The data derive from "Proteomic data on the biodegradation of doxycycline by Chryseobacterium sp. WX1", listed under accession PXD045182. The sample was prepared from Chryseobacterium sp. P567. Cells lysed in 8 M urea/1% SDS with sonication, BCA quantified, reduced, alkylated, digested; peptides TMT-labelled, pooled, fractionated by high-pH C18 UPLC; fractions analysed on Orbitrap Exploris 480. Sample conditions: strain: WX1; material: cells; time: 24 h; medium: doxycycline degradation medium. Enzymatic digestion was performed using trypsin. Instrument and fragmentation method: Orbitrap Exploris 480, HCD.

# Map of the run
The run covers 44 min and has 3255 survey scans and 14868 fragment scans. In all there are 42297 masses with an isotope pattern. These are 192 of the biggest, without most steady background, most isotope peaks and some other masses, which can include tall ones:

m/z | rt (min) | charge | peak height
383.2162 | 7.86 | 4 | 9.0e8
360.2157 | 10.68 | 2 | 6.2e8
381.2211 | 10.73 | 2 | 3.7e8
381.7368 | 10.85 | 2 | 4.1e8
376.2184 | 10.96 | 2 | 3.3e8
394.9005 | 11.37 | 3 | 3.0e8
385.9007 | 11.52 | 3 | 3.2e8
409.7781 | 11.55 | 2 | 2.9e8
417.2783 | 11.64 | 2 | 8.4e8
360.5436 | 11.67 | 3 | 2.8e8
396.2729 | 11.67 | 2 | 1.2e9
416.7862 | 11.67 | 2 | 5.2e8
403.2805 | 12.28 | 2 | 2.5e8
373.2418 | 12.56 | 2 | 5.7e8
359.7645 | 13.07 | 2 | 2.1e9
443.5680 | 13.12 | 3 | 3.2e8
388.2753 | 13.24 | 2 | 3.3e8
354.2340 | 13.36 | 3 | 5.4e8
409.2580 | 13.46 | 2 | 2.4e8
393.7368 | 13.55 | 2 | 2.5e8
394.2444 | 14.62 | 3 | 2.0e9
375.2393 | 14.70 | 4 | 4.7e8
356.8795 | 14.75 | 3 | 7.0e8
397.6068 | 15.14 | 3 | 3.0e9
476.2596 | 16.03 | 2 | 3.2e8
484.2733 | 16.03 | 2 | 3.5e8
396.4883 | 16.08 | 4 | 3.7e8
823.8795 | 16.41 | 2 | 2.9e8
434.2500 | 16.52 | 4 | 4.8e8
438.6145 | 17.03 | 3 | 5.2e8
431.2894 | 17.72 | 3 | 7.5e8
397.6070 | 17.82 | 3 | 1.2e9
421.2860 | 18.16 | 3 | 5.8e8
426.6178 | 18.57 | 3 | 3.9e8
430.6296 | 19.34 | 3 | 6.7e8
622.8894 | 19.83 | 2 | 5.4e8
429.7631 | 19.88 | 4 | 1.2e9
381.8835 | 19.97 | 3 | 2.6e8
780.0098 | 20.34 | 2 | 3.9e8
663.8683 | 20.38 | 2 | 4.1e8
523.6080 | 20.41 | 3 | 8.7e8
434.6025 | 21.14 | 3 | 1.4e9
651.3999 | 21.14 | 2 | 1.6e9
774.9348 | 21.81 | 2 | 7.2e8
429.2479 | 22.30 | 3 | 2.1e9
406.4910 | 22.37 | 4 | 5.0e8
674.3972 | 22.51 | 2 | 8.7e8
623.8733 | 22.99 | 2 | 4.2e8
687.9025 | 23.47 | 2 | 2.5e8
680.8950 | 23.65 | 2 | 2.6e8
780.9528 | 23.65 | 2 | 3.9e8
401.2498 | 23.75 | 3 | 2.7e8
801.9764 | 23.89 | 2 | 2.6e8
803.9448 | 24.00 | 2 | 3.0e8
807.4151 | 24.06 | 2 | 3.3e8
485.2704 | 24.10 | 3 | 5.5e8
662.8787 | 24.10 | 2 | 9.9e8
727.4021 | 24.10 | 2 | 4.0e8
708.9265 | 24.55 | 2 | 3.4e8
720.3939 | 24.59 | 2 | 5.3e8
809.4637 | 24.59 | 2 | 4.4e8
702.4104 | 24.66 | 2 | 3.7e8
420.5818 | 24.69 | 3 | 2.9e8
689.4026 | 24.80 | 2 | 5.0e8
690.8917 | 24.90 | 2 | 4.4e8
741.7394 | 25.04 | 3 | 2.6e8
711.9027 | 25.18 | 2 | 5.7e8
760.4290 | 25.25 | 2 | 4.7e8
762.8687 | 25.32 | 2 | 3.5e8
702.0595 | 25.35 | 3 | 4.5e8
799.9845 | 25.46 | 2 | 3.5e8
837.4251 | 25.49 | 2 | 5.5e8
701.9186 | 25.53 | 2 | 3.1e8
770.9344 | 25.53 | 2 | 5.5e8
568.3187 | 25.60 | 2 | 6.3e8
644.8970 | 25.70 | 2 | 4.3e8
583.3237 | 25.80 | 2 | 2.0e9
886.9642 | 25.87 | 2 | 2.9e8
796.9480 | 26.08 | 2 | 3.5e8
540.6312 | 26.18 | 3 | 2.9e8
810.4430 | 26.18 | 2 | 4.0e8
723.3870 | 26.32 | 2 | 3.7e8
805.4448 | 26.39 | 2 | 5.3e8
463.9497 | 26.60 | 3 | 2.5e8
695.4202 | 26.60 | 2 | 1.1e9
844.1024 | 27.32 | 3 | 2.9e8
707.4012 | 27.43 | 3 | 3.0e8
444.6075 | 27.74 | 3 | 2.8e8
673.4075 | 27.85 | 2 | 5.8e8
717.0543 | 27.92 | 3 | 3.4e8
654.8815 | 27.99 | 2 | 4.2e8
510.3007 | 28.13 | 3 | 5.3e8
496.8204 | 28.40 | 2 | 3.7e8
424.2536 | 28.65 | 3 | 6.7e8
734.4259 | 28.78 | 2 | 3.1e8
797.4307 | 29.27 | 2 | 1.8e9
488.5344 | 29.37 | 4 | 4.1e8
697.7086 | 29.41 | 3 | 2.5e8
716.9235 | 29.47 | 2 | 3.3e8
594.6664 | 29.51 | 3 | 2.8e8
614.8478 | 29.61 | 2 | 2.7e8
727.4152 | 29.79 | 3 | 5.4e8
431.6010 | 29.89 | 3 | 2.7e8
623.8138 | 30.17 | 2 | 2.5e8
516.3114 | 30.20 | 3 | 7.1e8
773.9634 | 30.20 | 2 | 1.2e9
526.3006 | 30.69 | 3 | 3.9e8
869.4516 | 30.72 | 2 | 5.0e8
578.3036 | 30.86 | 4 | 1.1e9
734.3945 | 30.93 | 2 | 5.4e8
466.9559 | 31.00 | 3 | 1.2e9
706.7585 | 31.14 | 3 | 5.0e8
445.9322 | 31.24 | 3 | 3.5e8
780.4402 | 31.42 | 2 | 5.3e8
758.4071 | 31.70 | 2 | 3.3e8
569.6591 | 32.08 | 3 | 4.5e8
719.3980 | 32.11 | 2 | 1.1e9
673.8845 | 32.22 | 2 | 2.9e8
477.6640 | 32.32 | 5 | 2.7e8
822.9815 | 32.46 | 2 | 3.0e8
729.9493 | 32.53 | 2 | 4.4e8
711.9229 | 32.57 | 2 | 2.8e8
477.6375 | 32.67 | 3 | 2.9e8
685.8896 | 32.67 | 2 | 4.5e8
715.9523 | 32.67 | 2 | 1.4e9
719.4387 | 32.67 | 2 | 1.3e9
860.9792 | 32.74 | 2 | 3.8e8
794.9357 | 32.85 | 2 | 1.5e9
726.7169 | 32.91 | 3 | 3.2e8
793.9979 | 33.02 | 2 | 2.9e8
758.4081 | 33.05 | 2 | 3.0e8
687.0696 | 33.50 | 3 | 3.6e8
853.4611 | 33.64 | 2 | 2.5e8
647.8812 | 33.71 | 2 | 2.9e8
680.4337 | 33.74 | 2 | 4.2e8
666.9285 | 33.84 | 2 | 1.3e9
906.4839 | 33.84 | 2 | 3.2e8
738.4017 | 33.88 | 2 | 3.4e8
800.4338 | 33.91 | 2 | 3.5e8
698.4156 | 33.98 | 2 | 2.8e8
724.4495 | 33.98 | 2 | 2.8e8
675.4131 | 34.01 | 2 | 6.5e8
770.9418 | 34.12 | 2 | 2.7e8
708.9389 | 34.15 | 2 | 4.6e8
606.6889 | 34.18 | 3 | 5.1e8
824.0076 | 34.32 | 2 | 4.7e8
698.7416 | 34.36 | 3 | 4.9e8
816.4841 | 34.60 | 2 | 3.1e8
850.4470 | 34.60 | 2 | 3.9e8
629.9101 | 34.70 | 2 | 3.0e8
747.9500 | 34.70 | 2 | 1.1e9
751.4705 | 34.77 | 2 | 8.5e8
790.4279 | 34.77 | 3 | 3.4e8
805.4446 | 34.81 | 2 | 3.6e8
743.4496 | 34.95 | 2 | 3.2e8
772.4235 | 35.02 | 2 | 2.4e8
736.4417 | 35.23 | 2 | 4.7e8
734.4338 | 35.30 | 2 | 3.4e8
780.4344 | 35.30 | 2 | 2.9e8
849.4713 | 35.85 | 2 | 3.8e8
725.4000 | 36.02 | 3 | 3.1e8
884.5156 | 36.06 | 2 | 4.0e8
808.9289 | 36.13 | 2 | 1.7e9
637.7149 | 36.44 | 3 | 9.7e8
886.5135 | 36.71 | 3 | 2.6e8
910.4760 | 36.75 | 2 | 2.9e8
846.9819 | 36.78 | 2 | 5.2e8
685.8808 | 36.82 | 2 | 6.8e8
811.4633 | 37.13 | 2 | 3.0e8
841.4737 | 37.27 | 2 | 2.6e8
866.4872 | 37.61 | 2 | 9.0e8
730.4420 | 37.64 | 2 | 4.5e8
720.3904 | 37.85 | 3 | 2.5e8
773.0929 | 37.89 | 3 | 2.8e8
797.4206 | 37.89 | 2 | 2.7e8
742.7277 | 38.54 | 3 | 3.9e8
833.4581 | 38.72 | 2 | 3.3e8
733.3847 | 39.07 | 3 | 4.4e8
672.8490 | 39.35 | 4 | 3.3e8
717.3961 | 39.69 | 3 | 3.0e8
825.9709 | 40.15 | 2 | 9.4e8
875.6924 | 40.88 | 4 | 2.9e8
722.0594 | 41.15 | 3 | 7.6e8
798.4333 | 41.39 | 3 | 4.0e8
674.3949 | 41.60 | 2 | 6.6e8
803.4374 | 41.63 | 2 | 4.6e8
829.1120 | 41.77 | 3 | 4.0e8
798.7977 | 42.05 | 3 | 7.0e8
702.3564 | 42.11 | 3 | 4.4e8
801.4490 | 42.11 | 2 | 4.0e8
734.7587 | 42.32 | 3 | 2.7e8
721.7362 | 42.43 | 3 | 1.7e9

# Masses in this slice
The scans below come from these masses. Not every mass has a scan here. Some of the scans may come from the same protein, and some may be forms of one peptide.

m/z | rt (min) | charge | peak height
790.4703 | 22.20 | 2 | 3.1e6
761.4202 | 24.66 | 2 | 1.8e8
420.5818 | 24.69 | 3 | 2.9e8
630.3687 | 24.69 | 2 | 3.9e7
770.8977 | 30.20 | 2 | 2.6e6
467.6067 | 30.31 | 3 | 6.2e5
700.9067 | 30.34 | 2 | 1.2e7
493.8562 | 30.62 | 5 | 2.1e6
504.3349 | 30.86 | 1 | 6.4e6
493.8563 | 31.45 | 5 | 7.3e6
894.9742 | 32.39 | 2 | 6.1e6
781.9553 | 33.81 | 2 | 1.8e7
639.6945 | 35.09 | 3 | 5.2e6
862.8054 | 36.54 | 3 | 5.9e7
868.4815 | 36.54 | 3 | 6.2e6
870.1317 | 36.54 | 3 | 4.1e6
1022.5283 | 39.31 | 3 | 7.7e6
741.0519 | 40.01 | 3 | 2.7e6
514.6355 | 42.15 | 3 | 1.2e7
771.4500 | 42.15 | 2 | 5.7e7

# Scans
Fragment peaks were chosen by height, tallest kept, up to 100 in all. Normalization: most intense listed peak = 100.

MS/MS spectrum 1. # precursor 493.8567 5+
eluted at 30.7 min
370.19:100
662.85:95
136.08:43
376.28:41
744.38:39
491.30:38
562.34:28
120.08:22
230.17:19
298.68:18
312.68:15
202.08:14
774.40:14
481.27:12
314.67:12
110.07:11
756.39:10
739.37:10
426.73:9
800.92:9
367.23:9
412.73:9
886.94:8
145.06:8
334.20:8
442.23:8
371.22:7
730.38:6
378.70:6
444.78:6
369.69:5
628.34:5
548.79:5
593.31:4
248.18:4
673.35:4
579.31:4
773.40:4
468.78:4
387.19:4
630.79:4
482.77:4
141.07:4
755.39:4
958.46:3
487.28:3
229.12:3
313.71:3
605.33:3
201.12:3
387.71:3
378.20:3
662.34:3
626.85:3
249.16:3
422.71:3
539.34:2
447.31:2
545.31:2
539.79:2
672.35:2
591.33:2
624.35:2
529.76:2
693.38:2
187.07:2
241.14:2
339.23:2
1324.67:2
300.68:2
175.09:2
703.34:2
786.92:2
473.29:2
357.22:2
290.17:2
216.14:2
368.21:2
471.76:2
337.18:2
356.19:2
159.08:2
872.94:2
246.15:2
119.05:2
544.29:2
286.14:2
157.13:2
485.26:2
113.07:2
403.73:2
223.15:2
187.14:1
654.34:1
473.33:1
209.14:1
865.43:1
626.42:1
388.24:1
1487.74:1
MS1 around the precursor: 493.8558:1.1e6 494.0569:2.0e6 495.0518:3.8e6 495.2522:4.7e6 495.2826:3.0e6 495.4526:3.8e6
Proposed peptides:
* (+229.16)-HPDRPYTLDYIN(+0.98)GMADK(+229.16) (very likely)
Fragment annotation: 662.85 (b9^2), 136.08 (imm Y), 376.28 (y1), 744.38 (b10^2), 491.30 (y2), 562.34 (y3), 230.17 (intact tag), 110.07 (imm H), 800.92 (b11^2), 367.23 (b1), 886.94 (b13^2), 442.23 (b9^3), 548.79 (b7^2), 579.31 (b3), 229.12 (LD internal), 605.33 (b8^2), 201.12 (LD-28 internal), 378.20 (y14^5), 545.31 (y3-17), 539.79 (b7-18^2), 693.38 (y4), 187.07 (AD internal), 339.23 (a1), 473.29 (y2-18), 368.21 (b4^2), 159.08 (AD-28 internal), 246.15 (y2^2), 286.14 (IN(+0.98)G internal), 865.43 (y6), 1487.74 (b10)

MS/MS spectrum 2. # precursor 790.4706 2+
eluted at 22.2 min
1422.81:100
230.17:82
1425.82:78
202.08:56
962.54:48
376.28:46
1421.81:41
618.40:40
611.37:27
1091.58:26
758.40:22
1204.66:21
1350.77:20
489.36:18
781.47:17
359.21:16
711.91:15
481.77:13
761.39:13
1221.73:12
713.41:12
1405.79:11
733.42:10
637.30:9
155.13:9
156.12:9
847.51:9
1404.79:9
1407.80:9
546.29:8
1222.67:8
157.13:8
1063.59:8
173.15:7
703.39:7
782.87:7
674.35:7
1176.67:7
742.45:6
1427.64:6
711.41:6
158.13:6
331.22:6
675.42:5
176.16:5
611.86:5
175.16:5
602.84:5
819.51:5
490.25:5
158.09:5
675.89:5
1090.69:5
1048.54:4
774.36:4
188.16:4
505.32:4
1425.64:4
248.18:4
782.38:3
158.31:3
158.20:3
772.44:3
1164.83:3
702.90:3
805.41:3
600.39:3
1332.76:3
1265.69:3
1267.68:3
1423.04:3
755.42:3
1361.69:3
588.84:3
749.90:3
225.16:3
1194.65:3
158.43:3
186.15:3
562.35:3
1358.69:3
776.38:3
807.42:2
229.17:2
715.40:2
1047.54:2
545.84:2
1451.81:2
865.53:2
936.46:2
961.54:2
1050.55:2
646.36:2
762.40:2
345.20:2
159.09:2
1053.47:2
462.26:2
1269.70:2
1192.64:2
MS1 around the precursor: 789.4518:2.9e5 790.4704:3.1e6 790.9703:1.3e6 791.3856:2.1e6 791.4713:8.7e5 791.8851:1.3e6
Proposed peptides:
* (+229.16)-EMK(+229.16)DEIK(+229.16) (near certain)
Fragment annotation: 230.17 (intact tag), 962.54 (b4), 376.28 (y1), 618.40 (y3), 611.37 (y6^2), 1091.58 (b5), 1204.66 (b6), 489.36 (y2), 781.47 (precursor-18^2), 359.21 (b1), 481.77 (b4^2), 1221.73 (y6), 733.42 (y4), 847.51 (b3), 546.29 (b5^2), 1063.59 (a5), 1176.67 (a6), 331.22 (a1), 602.84 (b6^2), 819.51 (a3), 490.25 (b2), 1090.69 (y5), 600.39 (y3-18), 545.84 (y5^2), 462.26 (a2)

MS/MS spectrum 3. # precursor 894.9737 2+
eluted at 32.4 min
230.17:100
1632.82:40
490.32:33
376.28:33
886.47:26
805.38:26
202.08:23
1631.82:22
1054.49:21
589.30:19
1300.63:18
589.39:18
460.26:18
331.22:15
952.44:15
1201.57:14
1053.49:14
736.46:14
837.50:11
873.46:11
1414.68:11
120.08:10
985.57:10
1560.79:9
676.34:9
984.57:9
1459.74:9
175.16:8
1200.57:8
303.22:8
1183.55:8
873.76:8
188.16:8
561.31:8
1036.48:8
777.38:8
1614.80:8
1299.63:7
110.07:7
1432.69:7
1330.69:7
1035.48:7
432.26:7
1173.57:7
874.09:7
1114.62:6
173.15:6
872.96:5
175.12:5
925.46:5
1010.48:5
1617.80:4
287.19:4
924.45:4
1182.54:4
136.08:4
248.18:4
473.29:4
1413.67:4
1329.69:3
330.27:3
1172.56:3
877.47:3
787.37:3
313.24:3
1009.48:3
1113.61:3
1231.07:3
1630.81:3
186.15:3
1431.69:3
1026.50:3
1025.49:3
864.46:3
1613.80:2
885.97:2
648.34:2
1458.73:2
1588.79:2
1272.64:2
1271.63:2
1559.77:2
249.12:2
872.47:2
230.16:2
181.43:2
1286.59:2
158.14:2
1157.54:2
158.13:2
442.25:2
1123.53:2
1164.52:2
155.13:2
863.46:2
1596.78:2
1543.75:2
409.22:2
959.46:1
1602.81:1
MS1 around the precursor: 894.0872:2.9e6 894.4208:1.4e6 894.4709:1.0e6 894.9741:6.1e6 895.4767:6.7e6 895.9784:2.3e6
Proposed peptides:
* (+229.16)-TEESEFTFVNK(+229.16) (near certain)
Fragment annotation: 230.17 (intact tag), 490.32 (y2), 376.28 (y1), 805.38 (b5), 589.30 (b3), 589.39 (y3), 460.26 (b2), 331.22 (b1), 952.44 (b6), 1053.49 (b7), 736.46 (y4), 837.50 (y5), 120.08 (imm F), 985.57 (y6+i), 676.34 (b4), 984.57 (y6), 1200.57 (b8), 303.22 (a1), 561.31 (a3), 1036.48 (b7-18+i), 777.38 (a5), 1299.63 (b9), 1035.48 (b7-18), 432.26 (a2), 925.46 (a6+i), 924.45 (a6), 1182.54 (b8-18), 473.29 (y2-17), 1413.67 (b10), 1329.69 (y9), 1172.56 (a8), 787.37 (b5-18), 1113.61 (y7), 1026.50 (a7+i), 1025.49 (a7), 885.97 (precursor-18^2), 648.34 (a4), 1458.73 (y10), 1272.64 (a9+i), 1271.63 (a9), 249.12 (FT internal), 442.25 (b2-18)

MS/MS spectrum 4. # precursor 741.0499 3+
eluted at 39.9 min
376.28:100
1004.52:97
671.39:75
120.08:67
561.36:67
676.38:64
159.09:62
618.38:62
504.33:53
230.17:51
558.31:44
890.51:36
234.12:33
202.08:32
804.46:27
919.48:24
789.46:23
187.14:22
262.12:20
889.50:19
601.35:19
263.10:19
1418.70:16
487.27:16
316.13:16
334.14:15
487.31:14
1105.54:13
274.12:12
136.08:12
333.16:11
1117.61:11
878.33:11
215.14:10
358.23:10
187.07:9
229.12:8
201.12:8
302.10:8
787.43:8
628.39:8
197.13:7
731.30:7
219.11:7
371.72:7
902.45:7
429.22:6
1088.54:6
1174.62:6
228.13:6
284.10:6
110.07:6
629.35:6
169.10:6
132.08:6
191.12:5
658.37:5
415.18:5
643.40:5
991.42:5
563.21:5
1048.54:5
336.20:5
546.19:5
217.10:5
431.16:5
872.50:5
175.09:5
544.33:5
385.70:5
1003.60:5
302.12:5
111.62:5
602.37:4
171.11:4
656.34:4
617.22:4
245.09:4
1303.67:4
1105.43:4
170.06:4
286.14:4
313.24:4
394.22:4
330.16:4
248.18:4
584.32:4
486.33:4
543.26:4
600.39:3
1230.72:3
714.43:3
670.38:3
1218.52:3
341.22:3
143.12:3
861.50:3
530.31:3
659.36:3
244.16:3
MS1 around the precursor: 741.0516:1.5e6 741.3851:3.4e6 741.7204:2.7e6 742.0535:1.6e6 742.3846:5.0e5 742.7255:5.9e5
Proposed peptides:
* NFADDPAM(+15.99)IGGLITLDGQK(+229.16) (near certain)
Fragment annotation: 376.28 (y1), 120.08 (imm F), 561.36 (y3), 676.38 (y4), 504.33 (y2), 230.17 (intact tag), 890.51 (y6), 234.12 (a2), 789.46 (y5), 262.12 (b2), 316.13 (b3-17), 334.14 (FAD internal), 487.31 (y2-17), 333.16 (b3), 878.33 (b8), 302.10 (ADD internal), 731.30 (b7), 429.22 (PAM(+15.99)I internal), 228.13 (IGG internal), 658.37 (y4-18), 991.42 (b9), 563.21 (b5), 546.19 (b5-17), 431.16 (b4-17), 872.50 (y6-18), 544.33 (y3-17), 1003.60 (y7), 245.09 (b2-17), 286.14 (LDG internal), 486.33 (y2-18), 543.26 (PAM(+15.99)IGG internal), 1230.72 (y10), 341.22 (IGGL internal), 659.36 (y4-17), 244.16 (y2-17^2)

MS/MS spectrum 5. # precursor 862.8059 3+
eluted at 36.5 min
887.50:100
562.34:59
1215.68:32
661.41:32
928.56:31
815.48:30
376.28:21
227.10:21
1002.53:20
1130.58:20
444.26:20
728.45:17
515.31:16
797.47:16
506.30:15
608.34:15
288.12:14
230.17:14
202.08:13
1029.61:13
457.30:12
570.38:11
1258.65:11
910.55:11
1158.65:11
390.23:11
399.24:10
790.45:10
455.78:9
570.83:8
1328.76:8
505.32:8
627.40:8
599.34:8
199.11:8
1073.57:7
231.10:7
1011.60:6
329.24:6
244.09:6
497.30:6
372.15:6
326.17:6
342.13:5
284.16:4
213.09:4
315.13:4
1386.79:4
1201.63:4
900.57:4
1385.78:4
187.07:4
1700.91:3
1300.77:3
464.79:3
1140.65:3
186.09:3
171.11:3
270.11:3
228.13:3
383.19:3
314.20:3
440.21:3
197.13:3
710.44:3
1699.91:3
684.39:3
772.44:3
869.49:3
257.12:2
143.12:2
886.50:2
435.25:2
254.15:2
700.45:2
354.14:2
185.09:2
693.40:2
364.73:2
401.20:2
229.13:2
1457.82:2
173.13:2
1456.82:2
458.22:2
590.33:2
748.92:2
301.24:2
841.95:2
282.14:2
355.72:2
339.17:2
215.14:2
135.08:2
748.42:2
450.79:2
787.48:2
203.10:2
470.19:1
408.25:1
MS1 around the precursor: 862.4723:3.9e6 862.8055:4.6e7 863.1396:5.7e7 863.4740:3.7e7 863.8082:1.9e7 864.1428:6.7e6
Proposed peptides:
* (+229.16)-VQLGTSITEGLGAGADPEVGEK(+229.16) (near certain)
Fragment annotation: 887.50 (y6), 562.34 (y3), 1215.68 (b10), 661.41 (y4), 928.56 (b7), 815.48 (b6), 376.28 (y1), 227.10 (PE internal), 1002.53 (y7), 1130.58 (y9), 444.26 (y6^2), 728.45 (b5), 797.47 (b6-18), 288.12 (TEG internal), 230.17 (intact tag), 1029.61 (b8), 457.30 (b2), 570.38 (b3), 1258.65 (y11), 910.55 (b7-18), 1158.65 (b9), 790.45 (y5), 1328.76 (b11), 505.32 (y2), 627.40 (b4), 199.11 (PE-28 internal), 1073.57 (y8), 231.10 (TE internal), 1011.60 (b8-18), 329.24 (b1), 244.09 (GAD internal), 326.17 (PEV internal), 342.13 (DPE internal), 213.09 (DP internal), 315.13 (AGAD internal), 1386.79 (b12+i), 1201.63 (y10), 900.57 (a7), 1385.78 (b12), 187.07 (EG internal), 1700.91 (b16+i), 1300.77 (a11), 1140.65 (b9-18), 186.09 (GAG internal), 171.11 (LG internal), 270.11 (TEG-18 internal), 228.13 (GLG internal), 383.19 (PEVG internal), 197.13 (IT-18 internal), 710.44 (b5-18), 1699.91 (b16), 772.44 (y5-18), 869.49 (y6-18), 257.12 (GAGA internal), 143.12 (LG-28 internal), 435.25 (y6-18^2), 700.45 (a5), 185.09 (DP-28 internal), 401.20 (ITEG internal), 1457.82 (b13+i), 1456.82 (b13), 301.24 (a1), 215.14 (IT internal), 787.48 (a6), 203.10 (TE-28 internal)

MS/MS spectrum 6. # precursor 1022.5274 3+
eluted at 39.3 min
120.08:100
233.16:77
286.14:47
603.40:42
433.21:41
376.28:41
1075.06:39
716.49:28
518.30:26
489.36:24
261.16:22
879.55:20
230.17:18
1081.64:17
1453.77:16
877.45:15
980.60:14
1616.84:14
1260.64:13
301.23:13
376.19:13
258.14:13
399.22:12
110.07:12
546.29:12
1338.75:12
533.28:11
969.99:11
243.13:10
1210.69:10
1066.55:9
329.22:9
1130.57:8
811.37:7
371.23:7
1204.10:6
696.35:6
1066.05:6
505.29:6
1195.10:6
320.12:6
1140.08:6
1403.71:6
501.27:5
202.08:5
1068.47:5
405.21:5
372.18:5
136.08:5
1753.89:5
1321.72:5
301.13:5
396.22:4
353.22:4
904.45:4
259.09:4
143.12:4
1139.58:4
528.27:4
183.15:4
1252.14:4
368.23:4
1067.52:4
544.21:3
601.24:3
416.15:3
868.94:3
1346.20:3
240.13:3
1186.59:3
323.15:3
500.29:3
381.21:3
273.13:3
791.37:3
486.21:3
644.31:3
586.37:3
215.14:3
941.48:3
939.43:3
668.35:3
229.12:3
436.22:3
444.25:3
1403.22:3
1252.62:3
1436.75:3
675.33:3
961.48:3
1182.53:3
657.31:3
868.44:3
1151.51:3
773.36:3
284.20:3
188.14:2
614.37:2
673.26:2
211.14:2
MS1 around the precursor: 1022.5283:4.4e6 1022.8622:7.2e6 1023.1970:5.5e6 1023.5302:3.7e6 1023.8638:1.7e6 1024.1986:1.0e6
Proposed peptides:
* FIDGIIEEPLGGAHYDQETTYLNLK(+229.16) (near certain)
Fragment annotation: 120.08 (imm F), 233.16 (a2), 286.14 (IDG internal), 603.40 (y3), 433.21 (b4), 376.28 (y1), 1075.06 (y17^2), 716.49 (y4), 518.30 (a5), 489.36 (y2), 261.16 (b2), 879.55 (y5), 230.17 (intact tag), 1081.64 (y7), 1453.77 (y10), 877.45 (y12^2), 980.60 (y6), 1616.84 (y11), 1260.64 (y20^2), 376.19 (b3), 399.22 (IDGI internal), 110.07 (imm H), 546.29 (b5), 1338.75 (y9), 533.28 (PLGGAH internal), 969.99 (y15^2), 243.13 (IE internal), 1210.69 (y8), 1066.55 (y17-17^2), 1130.57 (y18-18^2), 1204.10 (y19^2), 1066.05 (y17-18^2), 1195.10 (y19-18^2), 1140.08 (y18^2+i), 1403.71 (y23^2+i), 405.21 (a4), 372.18 (IEE internal), 136.08 (imm Y), 1753.89 (y12), 1321.72 (y9-17), 301.13 (HY internal), 396.22 (PLGGA internal), 904.45 (y13-17^2), 259.09 (EE internal), 1139.58 (y18^2), 183.15 (PL-28 internal), 1252.14 (y20-17^2), 544.21 (HYDQ internal), 416.15 (HYD internal), 868.94 (y12-17^2), 323.15 (GGAH internal), 273.13 (HY-28 internal), 586.37 (y3-17), 215.14 (IE-28 internal), 941.48 (y14^2), 229.12 (ID internal), 1403.22 (y23^2), 1436.75 (y10-17), 961.48 (y15-17^2), 868.44 (y12-18^2), 284.20 (GII internal), 211.14 (PL internal)

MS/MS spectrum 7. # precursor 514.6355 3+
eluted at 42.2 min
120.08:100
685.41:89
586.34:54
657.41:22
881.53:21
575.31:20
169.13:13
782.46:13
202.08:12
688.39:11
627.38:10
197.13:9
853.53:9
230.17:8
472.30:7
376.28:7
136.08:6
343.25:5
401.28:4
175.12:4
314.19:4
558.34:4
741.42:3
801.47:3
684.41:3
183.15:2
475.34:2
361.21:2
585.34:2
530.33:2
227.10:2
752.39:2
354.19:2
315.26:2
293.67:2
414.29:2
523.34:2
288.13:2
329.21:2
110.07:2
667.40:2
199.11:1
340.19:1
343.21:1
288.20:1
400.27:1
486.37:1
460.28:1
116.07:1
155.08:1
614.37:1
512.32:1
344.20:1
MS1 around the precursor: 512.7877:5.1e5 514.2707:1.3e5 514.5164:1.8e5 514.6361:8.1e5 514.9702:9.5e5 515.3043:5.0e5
Proposed peptides:
* (+229.16)-MVDLLNPEILR (very likely)
Fragment annotation: 575.31 (b3), 688.39 (b4), 627.38 (y5), 230.17 (intact tag), 401.28 (y3), 175.12 (y1), 314.19 (y5^2), 741.42 (y6), 801.47 (b5), 361.21 (b1), 530.33 (y4), 288.20 (y2), 460.28 (b2), 512.32 (y4-18)

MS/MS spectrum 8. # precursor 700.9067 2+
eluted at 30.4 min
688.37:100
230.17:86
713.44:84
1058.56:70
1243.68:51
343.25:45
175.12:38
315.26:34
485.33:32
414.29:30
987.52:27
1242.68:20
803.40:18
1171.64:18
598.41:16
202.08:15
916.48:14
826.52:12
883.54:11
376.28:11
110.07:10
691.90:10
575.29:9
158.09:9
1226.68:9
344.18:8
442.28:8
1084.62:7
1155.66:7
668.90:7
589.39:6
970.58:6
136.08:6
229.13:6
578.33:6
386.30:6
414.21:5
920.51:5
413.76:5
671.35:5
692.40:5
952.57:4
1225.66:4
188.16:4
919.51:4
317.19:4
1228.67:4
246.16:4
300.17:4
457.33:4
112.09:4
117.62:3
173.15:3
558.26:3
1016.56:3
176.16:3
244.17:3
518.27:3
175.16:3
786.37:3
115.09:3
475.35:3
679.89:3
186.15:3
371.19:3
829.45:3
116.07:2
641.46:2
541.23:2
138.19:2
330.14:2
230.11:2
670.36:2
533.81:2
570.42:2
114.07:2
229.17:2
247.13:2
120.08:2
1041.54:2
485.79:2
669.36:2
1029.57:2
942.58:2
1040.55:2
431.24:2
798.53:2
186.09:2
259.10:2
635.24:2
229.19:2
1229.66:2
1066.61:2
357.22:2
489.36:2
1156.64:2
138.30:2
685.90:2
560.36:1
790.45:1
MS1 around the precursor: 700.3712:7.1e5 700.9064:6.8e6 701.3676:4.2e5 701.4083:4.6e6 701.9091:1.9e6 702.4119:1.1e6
Proposed peptides:
* (+229.16)-IAAIDIGSNAAR (near certain)
Fragment annotation: 688.37 (y7), 230.17 (intact tag), 713.44 (b5), 1058.56 (y11), 343.25 (b1), 175.12 (y1), 315.26 (a1), 485.33 (b3), 414.29 (b2), 987.52 (y10), 803.40 (y8), 598.41 (b4), 916.48 (y9), 826.52 (b6), 883.54 (b7), 691.90 (precursor-18^2), 575.29 (y6), 158.09 (y1-17), 1084.62 (b9), 1155.66 (b10), 970.58 (b8), 229.13 (y2-17), 386.30 (a2), 414.21 (y4-17), 671.35 (y7-17), 692.40 (precursor-17^2), 952.57 (b8-18), 317.19 (y3), 246.16 (y2), 300.17 (y3-17), 457.33 (a3), 112.09 (imm R-17), 558.26 (y6-17), 518.27 (y5), 786.37 (y8-17), 371.19 (AAID internal), 330.14 (GSNA internal), 670.36 (y7-18), 570.42 (a4), 1041.54 (y11-17), 942.58 (a8), 1040.55 (y11-18), 431.24 (y4), 798.53 (a6), 186.09 (NA internal), 259.10 (GSN internal), 1066.61 (b9-18)

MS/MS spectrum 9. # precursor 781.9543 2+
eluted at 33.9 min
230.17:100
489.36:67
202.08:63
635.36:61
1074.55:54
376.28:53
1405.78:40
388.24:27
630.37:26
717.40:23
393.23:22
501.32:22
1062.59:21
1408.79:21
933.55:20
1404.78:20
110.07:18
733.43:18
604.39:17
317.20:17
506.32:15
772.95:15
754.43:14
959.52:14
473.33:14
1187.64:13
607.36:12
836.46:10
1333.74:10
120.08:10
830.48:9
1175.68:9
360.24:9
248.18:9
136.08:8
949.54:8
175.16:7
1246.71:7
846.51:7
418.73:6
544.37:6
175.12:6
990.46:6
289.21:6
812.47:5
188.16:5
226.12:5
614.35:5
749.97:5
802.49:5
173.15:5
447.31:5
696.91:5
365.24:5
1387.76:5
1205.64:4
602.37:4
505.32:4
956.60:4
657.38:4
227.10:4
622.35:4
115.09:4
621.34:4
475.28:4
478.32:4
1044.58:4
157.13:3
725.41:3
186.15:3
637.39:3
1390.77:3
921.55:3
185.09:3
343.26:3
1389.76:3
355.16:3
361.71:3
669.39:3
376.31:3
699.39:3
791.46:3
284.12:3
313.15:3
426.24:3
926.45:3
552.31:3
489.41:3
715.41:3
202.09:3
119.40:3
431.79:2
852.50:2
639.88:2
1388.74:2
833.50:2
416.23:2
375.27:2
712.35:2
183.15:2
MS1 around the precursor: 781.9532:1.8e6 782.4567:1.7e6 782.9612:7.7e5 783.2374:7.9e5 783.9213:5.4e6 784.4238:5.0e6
Proposed peptides:
* (+229.16)-SAIESIEDIK(+229.16) (near certain)
Fragment annotation: 230.17 (intact tag), 489.36 (y2), 1074.55 (b8), 376.28 (y1), 388.24 (b2), 630.37 (b4), 717.40 (b5), 501.32 (b3), 1062.59 (y7), 933.55 (y6), 733.43 (y4), 604.39 (y3), 317.20 (b1), 772.95 (precursor-18^2), 959.52 (b7), 473.33 (a3), 1187.64 (b9), 830.48 (b6), 1175.68 (y8), 360.24 (a2), 1246.71 (y9), 846.51 (y5), 289.21 (a1), 812.47 (b6-18), 802.49 (a6), 602.37 (a4), 1044.58 (y7-18), 699.39 (b5-18), 715.41 (y4-18)

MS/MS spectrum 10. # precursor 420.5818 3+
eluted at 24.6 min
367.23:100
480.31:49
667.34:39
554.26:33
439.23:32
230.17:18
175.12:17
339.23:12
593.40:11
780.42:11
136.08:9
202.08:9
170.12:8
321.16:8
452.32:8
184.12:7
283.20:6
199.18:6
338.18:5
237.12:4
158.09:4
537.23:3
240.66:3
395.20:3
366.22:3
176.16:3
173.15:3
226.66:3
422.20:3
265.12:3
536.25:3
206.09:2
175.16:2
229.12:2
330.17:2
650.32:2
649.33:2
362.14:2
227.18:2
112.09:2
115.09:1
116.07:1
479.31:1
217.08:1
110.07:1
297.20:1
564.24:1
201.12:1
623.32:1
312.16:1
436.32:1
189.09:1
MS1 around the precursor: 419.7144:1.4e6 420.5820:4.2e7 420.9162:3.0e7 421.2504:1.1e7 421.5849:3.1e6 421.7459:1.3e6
Proposed peptides:
* (+229.16)-HILLDTYR (near certain)
Fragment annotation: 367.23 (b1), 480.31 (b2), 667.34 (y5), 554.26 (y4), 439.23 (y3), 230.17 (intact tag), 175.12 (y1), 339.23 (a1), 593.40 (b3), 780.42 (y6), 136.08 (imm Y), 321.16 (y2-17), 452.32 (a2), 184.12 (b1^2), 199.18 (IL-28 internal), 338.18 (y2), 237.12 (TY-28 internal), 158.09 (y1-17), 537.23 (y4-17), 240.66 (b2^2), 422.20 (y3-17), 265.12 (TY internal), 536.25 (y4-18), 229.12 (LD internal), 330.17 (LDT internal), 650.32 (y5-17), 649.33 (y5-18), 227.18 (IL internal), 112.09 (imm R-17), 217.08 (DT internal), 110.07 (imm H), 297.20 (b3^2), 201.12 (LD-28 internal), 312.16 (LDT-18 internal), 189.09 (DT-28 internal)

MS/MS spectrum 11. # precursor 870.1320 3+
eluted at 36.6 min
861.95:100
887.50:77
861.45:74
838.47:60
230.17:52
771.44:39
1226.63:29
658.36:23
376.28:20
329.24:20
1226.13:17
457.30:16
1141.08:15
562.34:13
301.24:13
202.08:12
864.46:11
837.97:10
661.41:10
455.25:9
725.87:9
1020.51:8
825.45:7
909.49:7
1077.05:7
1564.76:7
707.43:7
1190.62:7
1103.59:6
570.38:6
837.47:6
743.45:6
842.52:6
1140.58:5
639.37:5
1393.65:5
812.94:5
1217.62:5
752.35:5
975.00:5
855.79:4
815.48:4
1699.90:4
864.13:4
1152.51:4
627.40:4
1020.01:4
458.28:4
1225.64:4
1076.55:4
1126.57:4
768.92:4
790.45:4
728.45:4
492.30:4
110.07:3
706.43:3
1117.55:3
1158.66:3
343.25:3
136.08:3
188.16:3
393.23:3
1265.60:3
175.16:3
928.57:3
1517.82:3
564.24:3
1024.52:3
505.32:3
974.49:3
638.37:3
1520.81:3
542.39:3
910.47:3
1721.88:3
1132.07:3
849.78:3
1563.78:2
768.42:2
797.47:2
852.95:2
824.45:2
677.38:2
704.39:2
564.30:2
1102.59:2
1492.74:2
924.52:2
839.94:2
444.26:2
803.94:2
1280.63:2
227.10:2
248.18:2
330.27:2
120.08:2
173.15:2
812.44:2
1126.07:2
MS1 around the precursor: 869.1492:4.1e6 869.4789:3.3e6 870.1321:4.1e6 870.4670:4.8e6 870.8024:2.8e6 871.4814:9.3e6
Compared with scan 5, the neutral mass is about 21.98 Da heavier. The peaks in common include that scan's b9, y1, y2, y3, y4, y5, y6 and y6^2. Shifted by that mass: that scan's b16 to 1721.88, y11 to 1280.63.
Proposed peptides:
* (+229.16)-VQLGTSITEGLGAGADPEVGEK(+229.16) and a sodium ion in place of a proton (+21.982 Da), position not fixed by the fragments (very likely)
Fragment annotation: 887.50 (y6), 230.17 (intact tag), 376.28 (y1), 329.24 (b1), 457.30 (b2), 562.34 (y3), 301.24 (a1), 864.46 (precursor-17^3), 661.41 (y4), 725.87 (y13^2), 1020.51 (y19^2+i), 1077.05 (y20^2+i), 570.38 (b3), 1140.58 (y21^2), 815.48 (b6), 864.13 (precursor-18^3), 627.40 (b4), 1020.01 (y19^2), 1076.55 (y20^2), 790.45 (y5), 728.45 (b5), 1158.66 (b9), 928.57 (b7), 505.32 (y2), 542.39 (a3), 1721.88 (b16), 1132.07 (y21-17^2), 797.47 (b6-18), 444.26 (y6^2), 1280.63 (y11)

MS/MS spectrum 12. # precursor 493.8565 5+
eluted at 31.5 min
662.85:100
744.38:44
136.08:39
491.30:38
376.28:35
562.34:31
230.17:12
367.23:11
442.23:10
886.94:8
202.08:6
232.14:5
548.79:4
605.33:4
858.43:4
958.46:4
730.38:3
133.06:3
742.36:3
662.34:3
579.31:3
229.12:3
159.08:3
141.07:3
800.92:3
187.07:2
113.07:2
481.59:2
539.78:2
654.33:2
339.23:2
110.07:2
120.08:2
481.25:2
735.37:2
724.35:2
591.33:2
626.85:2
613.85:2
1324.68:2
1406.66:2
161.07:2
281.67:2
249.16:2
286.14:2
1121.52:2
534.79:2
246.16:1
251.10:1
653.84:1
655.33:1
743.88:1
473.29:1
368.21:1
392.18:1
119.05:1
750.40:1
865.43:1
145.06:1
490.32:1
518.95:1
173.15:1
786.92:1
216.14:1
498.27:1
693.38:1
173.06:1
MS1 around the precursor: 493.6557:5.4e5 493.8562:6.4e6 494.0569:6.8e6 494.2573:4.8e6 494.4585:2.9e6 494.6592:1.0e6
Same precursor as scan 1. Recurring here: that scan's b11^2, b13^2, y1, y2, y2^2, y3, y4 and y6.
Proposed peptides:
* (+229.16)-HPDRPYTLDYIN(+0.98)GMADK(+229.16) (near certain)
Fragment annotation: 662.85 (b9^2), 744.38 (b10^2), 136.08 (imm Y), 491.30 (y2), 376.28 (y1), 562.34 (y3), 230.17 (intact tag), 367.23 (b1), 442.23 (b9^3), 886.94 (b13^2), 548.79 (b7^2), 605.33 (b8^2), 858.43 (b12^2), 579.31 (b3), 229.12 (LD internal), 159.08 (AD-28 internal), 800.92 (b11^2), 187.07 (AD internal), 539.78 (b7-18^2), 654.33 (b9-17^2), 339.23 (a1), 110.07 (imm H), 481.25 (y7-17^2), 735.37 (b10-18^2), 1324.68 (b9), 281.67 (y3^2), 286.14 (IN(+0.98)G internal), 246.16 (y2^2), 653.84 (b9-18^2), 473.29 (y2-18), 368.21 (b4^2), 392.18 (LDY internal), 750.40 (y5), 865.43 (y6), 145.06 (N(+0.98)G-28 internal), 498.27 (b6^2), 693.38 (y4), 173.06 (N(+0.98)G internal)

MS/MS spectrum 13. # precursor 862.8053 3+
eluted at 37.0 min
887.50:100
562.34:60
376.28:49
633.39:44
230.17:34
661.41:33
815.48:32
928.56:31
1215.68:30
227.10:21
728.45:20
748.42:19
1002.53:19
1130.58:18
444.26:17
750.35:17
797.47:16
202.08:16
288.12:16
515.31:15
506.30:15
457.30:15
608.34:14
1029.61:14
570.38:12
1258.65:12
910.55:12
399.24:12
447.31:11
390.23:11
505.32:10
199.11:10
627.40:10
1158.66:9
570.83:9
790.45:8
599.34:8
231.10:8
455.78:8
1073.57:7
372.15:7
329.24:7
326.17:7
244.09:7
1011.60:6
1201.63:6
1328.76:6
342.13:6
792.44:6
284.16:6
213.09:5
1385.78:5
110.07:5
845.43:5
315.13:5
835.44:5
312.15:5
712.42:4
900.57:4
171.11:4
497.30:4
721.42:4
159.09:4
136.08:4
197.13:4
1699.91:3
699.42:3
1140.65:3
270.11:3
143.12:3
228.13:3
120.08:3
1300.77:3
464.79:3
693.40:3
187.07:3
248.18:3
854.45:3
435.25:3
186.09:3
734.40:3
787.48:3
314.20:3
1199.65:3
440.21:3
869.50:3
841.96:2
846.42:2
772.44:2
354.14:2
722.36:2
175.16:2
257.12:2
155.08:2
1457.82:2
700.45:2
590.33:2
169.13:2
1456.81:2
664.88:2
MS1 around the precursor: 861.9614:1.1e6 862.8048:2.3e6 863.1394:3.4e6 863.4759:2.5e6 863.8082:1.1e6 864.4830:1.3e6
Same precursor as scan 5. The peaks in common include scan 5's y5, y6, y6^2, y7, y8, y9, y10 and y11.
Proposed peptides:
* (+229.16)-VQLGTSITEGLGAGADPEVGEK(+229.16) (near certain)
Fragment annotation: 887.50 (y6), 562.34 (y3), 376.28 (y1), 230.17 (intact tag), 661.41 (y4), 815.48 (b6), 928.56 (b7), 1215.68 (b10), 227.10 (PE internal), 728.45 (b5), 1002.53 (y7), 1130.58 (y9), 444.26 (y6^2), 797.47 (b6-18), 288.12 (TEG internal), 457.30 (b2), 1029.61 (b8), 570.38 (b3), 1258.65 (y11), 910.55 (b7-18), 505.32 (y2), 199.11 (PE-28 internal), 627.40 (b4), 1158.66 (b9), 790.45 (y5), 231.10 (TE internal), 1073.57 (y8), 329.24 (b1), 326.17 (PEV internal), 244.09 (GAD internal), 1011.60 (b8-18), 1201.63 (y10), 1328.76 (b11), 342.13 (DPE internal), 213.09 (DP internal), 1385.78 (b12), 315.13 (AGAD internal), 900.57 (a7), 171.11 (LG internal), 1699.91 (b16), 1140.65 (b9-18), 270.11 (TEG-18 internal), 143.12 (LG-28 internal), 228.13 (GLG internal), 1300.77 (a11), 187.07 (EG internal), 435.25 (y6-18^2), 186.09 (GAG internal), 787.48 (a6), 869.50 (y6-18), 772.44 (y5-18), 257.12 (GAGA internal), 1457.82 (b13+i), 700.45 (a5), 1456.81 (b13)

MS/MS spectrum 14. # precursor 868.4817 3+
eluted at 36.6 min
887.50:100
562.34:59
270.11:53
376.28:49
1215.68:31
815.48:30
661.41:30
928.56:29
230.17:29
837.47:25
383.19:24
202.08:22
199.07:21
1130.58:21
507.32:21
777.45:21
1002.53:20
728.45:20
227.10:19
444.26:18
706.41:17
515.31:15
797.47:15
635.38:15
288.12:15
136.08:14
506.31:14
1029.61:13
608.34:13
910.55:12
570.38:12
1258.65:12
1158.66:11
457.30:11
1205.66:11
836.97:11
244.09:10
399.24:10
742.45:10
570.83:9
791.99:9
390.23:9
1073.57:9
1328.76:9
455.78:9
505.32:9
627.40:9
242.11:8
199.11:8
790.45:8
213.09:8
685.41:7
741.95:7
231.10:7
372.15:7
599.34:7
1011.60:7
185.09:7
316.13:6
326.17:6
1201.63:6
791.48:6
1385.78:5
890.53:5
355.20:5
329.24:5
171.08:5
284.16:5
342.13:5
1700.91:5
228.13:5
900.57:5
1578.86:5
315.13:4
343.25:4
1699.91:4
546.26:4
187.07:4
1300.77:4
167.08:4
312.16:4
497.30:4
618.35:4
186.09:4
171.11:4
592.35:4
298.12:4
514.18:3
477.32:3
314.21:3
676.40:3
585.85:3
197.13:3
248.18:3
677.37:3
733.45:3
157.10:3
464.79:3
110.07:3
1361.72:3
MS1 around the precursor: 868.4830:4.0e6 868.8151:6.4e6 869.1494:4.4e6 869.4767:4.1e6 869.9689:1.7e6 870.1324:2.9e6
Proposed peptides:
* (+229.16)-VQLGTTITEGLGAGADPEVGEK(+229.16) with an M+3 precursor (near certain)
Fragment annotation: 887.50 (y6), 562.34 (y3), 270.11 (TEG-18 internal), 376.28 (y1), 661.41 (y4), 230.17 (intact tag), 383.19 (PEVG internal), 1130.58 (y9), 1002.53 (y7), 728.45 (b5), 444.26 (y6^2), 288.12 (TEG internal), 570.38 (b3), 1258.65 (y11), 457.30 (b2), 244.09 (GAD internal), 1073.57 (y8), 505.32 (y2), 627.40 (b4), 790.45 (y5), 326.17 (PEV internal), 1201.63 (y10), 329.24 (b1), 342.13 (DPE internal), 228.13 (GLG internal), 315.13 (AGAD internal), 186.09 (GAG internal)

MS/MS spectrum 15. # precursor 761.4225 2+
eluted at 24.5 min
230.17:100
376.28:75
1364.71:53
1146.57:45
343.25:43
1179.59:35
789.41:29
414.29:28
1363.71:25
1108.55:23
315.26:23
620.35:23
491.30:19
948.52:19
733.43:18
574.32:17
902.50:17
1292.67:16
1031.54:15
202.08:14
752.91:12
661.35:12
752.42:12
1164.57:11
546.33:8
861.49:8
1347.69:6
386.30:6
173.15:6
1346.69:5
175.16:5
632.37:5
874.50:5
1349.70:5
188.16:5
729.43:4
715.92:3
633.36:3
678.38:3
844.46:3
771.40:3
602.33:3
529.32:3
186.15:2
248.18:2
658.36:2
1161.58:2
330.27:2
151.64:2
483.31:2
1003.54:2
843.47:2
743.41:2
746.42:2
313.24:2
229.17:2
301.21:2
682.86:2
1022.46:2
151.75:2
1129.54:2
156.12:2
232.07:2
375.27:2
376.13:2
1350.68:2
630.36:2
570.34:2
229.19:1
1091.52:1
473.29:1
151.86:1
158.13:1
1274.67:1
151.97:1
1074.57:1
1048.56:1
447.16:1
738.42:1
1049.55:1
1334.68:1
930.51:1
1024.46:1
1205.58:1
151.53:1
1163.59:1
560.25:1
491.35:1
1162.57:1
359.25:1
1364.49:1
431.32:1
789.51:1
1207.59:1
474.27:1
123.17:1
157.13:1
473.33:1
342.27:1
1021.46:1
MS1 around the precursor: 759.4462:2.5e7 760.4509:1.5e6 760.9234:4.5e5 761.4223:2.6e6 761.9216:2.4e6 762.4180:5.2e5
Proposed peptides:
* (+229.16)-LAC(+57.02)SQIEDK(+229.16) (near certain)
Fragment annotation: 230.17 (intact tag), 376.28 (y1), 1146.57 (b8), 343.25 (b1), 1179.59 (y8), 789.41 (b5), 414.29 (b2), 1108.55 (y7), 315.26 (a1), 620.35 (y3), 491.30 (y2), 948.52 (y6), 733.43 (y4), 574.32 (b3), 902.50 (b6), 1031.54 (b7), 752.91 (precursor-17^2), 661.35 (b4), 752.42 (precursor-18^2), 546.33 (a3), 861.49 (y5), 386.30 (a2), 874.50 (a6), 633.36 (a4), 844.46 (y5-17), 771.40 (b5-18), 602.33 (y3-18), 1161.58 (y8-18), 843.47 (y5-18), 1129.54 (b8-17), 232.07 (AC(+57.02) internal), 376.13 (C(+57.02)SQ internal), 1091.52 (y7-17), 473.29 (y2-18), 447.16 (AC(+57.02)SQ internal), 930.51 (y6-18), 1162.57 (y8-17), 359.25 (y1-17), 474.27 (y2-17)

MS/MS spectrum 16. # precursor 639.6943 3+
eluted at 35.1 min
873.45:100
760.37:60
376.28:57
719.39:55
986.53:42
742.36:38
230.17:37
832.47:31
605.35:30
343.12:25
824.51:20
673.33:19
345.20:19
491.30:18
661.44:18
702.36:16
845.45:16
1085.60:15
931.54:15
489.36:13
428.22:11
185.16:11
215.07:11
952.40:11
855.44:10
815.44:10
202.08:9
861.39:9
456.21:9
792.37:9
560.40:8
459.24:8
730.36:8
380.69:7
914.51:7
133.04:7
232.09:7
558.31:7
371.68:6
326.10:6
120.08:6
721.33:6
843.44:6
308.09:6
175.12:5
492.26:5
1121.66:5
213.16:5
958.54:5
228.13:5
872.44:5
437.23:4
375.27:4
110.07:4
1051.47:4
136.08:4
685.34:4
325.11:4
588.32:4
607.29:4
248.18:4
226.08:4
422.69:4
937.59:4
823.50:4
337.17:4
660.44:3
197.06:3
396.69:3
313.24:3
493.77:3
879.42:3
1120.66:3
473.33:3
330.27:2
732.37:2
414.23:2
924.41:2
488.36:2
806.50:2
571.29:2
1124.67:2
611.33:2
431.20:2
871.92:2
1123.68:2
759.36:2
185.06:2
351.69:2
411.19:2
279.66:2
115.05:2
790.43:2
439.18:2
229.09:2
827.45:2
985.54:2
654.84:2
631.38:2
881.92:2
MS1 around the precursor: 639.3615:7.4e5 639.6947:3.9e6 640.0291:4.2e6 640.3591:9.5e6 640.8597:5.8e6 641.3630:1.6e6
Proposed peptides:
* (+229.16)-N(+0.98)NVDSLIVINNDK(+229.16) (near certain)
Fragment annotation: 873.45 (b6), 760.37 (b5), 376.28 (y1), 719.39 (y4), 986.53 (b7), 742.36 (b5-18), 230.17 (intact tag), 832.47 (y5), 605.35 (y3), 673.33 (b4), 345.20 (b1), 491.30 (y2), 702.36 (y4-17), 845.45 (a6), 1085.60 (b8), 931.54 (y6), 185.16 (IV-28 internal), 855.44 (b6-18), 815.44 (y5-17), 459.24 (b2), 914.51 (y6-17), 558.31 (b3), 213.16 (IV internal), 958.54 (a7), 228.13 (IN internal), 588.32 (y3-17), 732.37 (a5), 351.69 (y4-17^2), 229.09 (NN internal)

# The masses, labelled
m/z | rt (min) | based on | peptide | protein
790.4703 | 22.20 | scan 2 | (+229.16)-EMK(+229.16)DEIK(+229.16) | Exopolyphosphatase (A0AAD1DVN7)
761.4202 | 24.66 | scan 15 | (+229.16)-LAC(+57.02)SQIEDK(+229.16) | accA
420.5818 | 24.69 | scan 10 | (+229.16)-HILLDTYR | purA
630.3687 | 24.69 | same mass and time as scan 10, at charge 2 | (+229.16)-HILLDTYR | purA
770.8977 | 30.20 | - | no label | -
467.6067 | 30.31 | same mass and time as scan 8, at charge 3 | (+229.16)-IAAIDIGSNAAR | Exopolyphosphatase (A0AAD1DVN7)
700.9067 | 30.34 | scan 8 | (+229.16)-IAAIDIGSNAAR | Exopolyphosphatase (A0AAD1DVN7)
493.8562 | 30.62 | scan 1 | (+229.16)-HPDRPYTLDYIN(+0.98)GMADK(+229.16) | accA
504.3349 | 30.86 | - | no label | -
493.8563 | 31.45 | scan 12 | (+229.16)-HPDRPYTLDYIN(+0.98)GMADK(+229.16) | accA
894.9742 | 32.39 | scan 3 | (+229.16)-TEESEFTFVNK(+229.16) | ftsZ
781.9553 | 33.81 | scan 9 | (+229.16)-SAIESIEDIK(+229.16) | ftsZ
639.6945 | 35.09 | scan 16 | (+229.16)-N(+0.98)NVDSLIVINNDK(+229.16) | ftsZ
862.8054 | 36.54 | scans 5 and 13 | (+229.16)-VQLGTSITEGLGAGADPEVGEK(+229.16) | ftsZ
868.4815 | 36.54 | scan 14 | (+229.16)-VQLGTTITEGLGAGADPEVGEK(+229.16) with an M+3 precursor | a variant or close relative of ftsZ
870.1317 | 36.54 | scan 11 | (+229.16)-VQLGTSITEGLGAGADPEVGEK(+229.16) with a sodium ion in place of a proton (+21.982 Da); the site is not settled | ftsZ
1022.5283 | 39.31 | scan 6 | FIDGIIEEPLGGAHYDQETTYLNLK(+229.16) | accA
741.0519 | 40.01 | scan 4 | NFADDPAM(+15.99)IGGLITLDGQK(+229.16) | accA
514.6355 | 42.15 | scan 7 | (+229.16)-MVDLLNPEILR | purA
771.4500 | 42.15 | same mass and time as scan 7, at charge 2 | (+229.16)-MVDLLNPEILR | purA

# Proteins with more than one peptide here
- Scans 1, 4, 6, 12 and 15: 4 peptides of Acetyl-coenzyme A carboxylase carboxyl transferase subunit alpha (accA, A0A411DHZ3, Chryseobacterium indologenes). These scans cover residues 33-41, 64-80, 91-109 and 260-284 of its 318 residues.
- Scans 2 and 8: 2 peptides of Exopolyphosphatase (EG352_10030, A0AAD1DVN7, Chryseobacterium indologenes). These scans cover residues 3-14 and 179-185 of its 294 residues.
- Scans 3, 5, 9, 11, 13, 14 and 16: 5 peptides of Cell division protein FtsZ (ftsZ, A0A411DSA1, Chryseobacterium indologenes) or of its close relatives.
- Scans 7 and 10: 2 peptides of Adenylosuccinate synthetase (purA, A0A411DQU9, Chryseobacterium indologenes). These scans cover residues 109-116 and 147-157 of its 428 residues.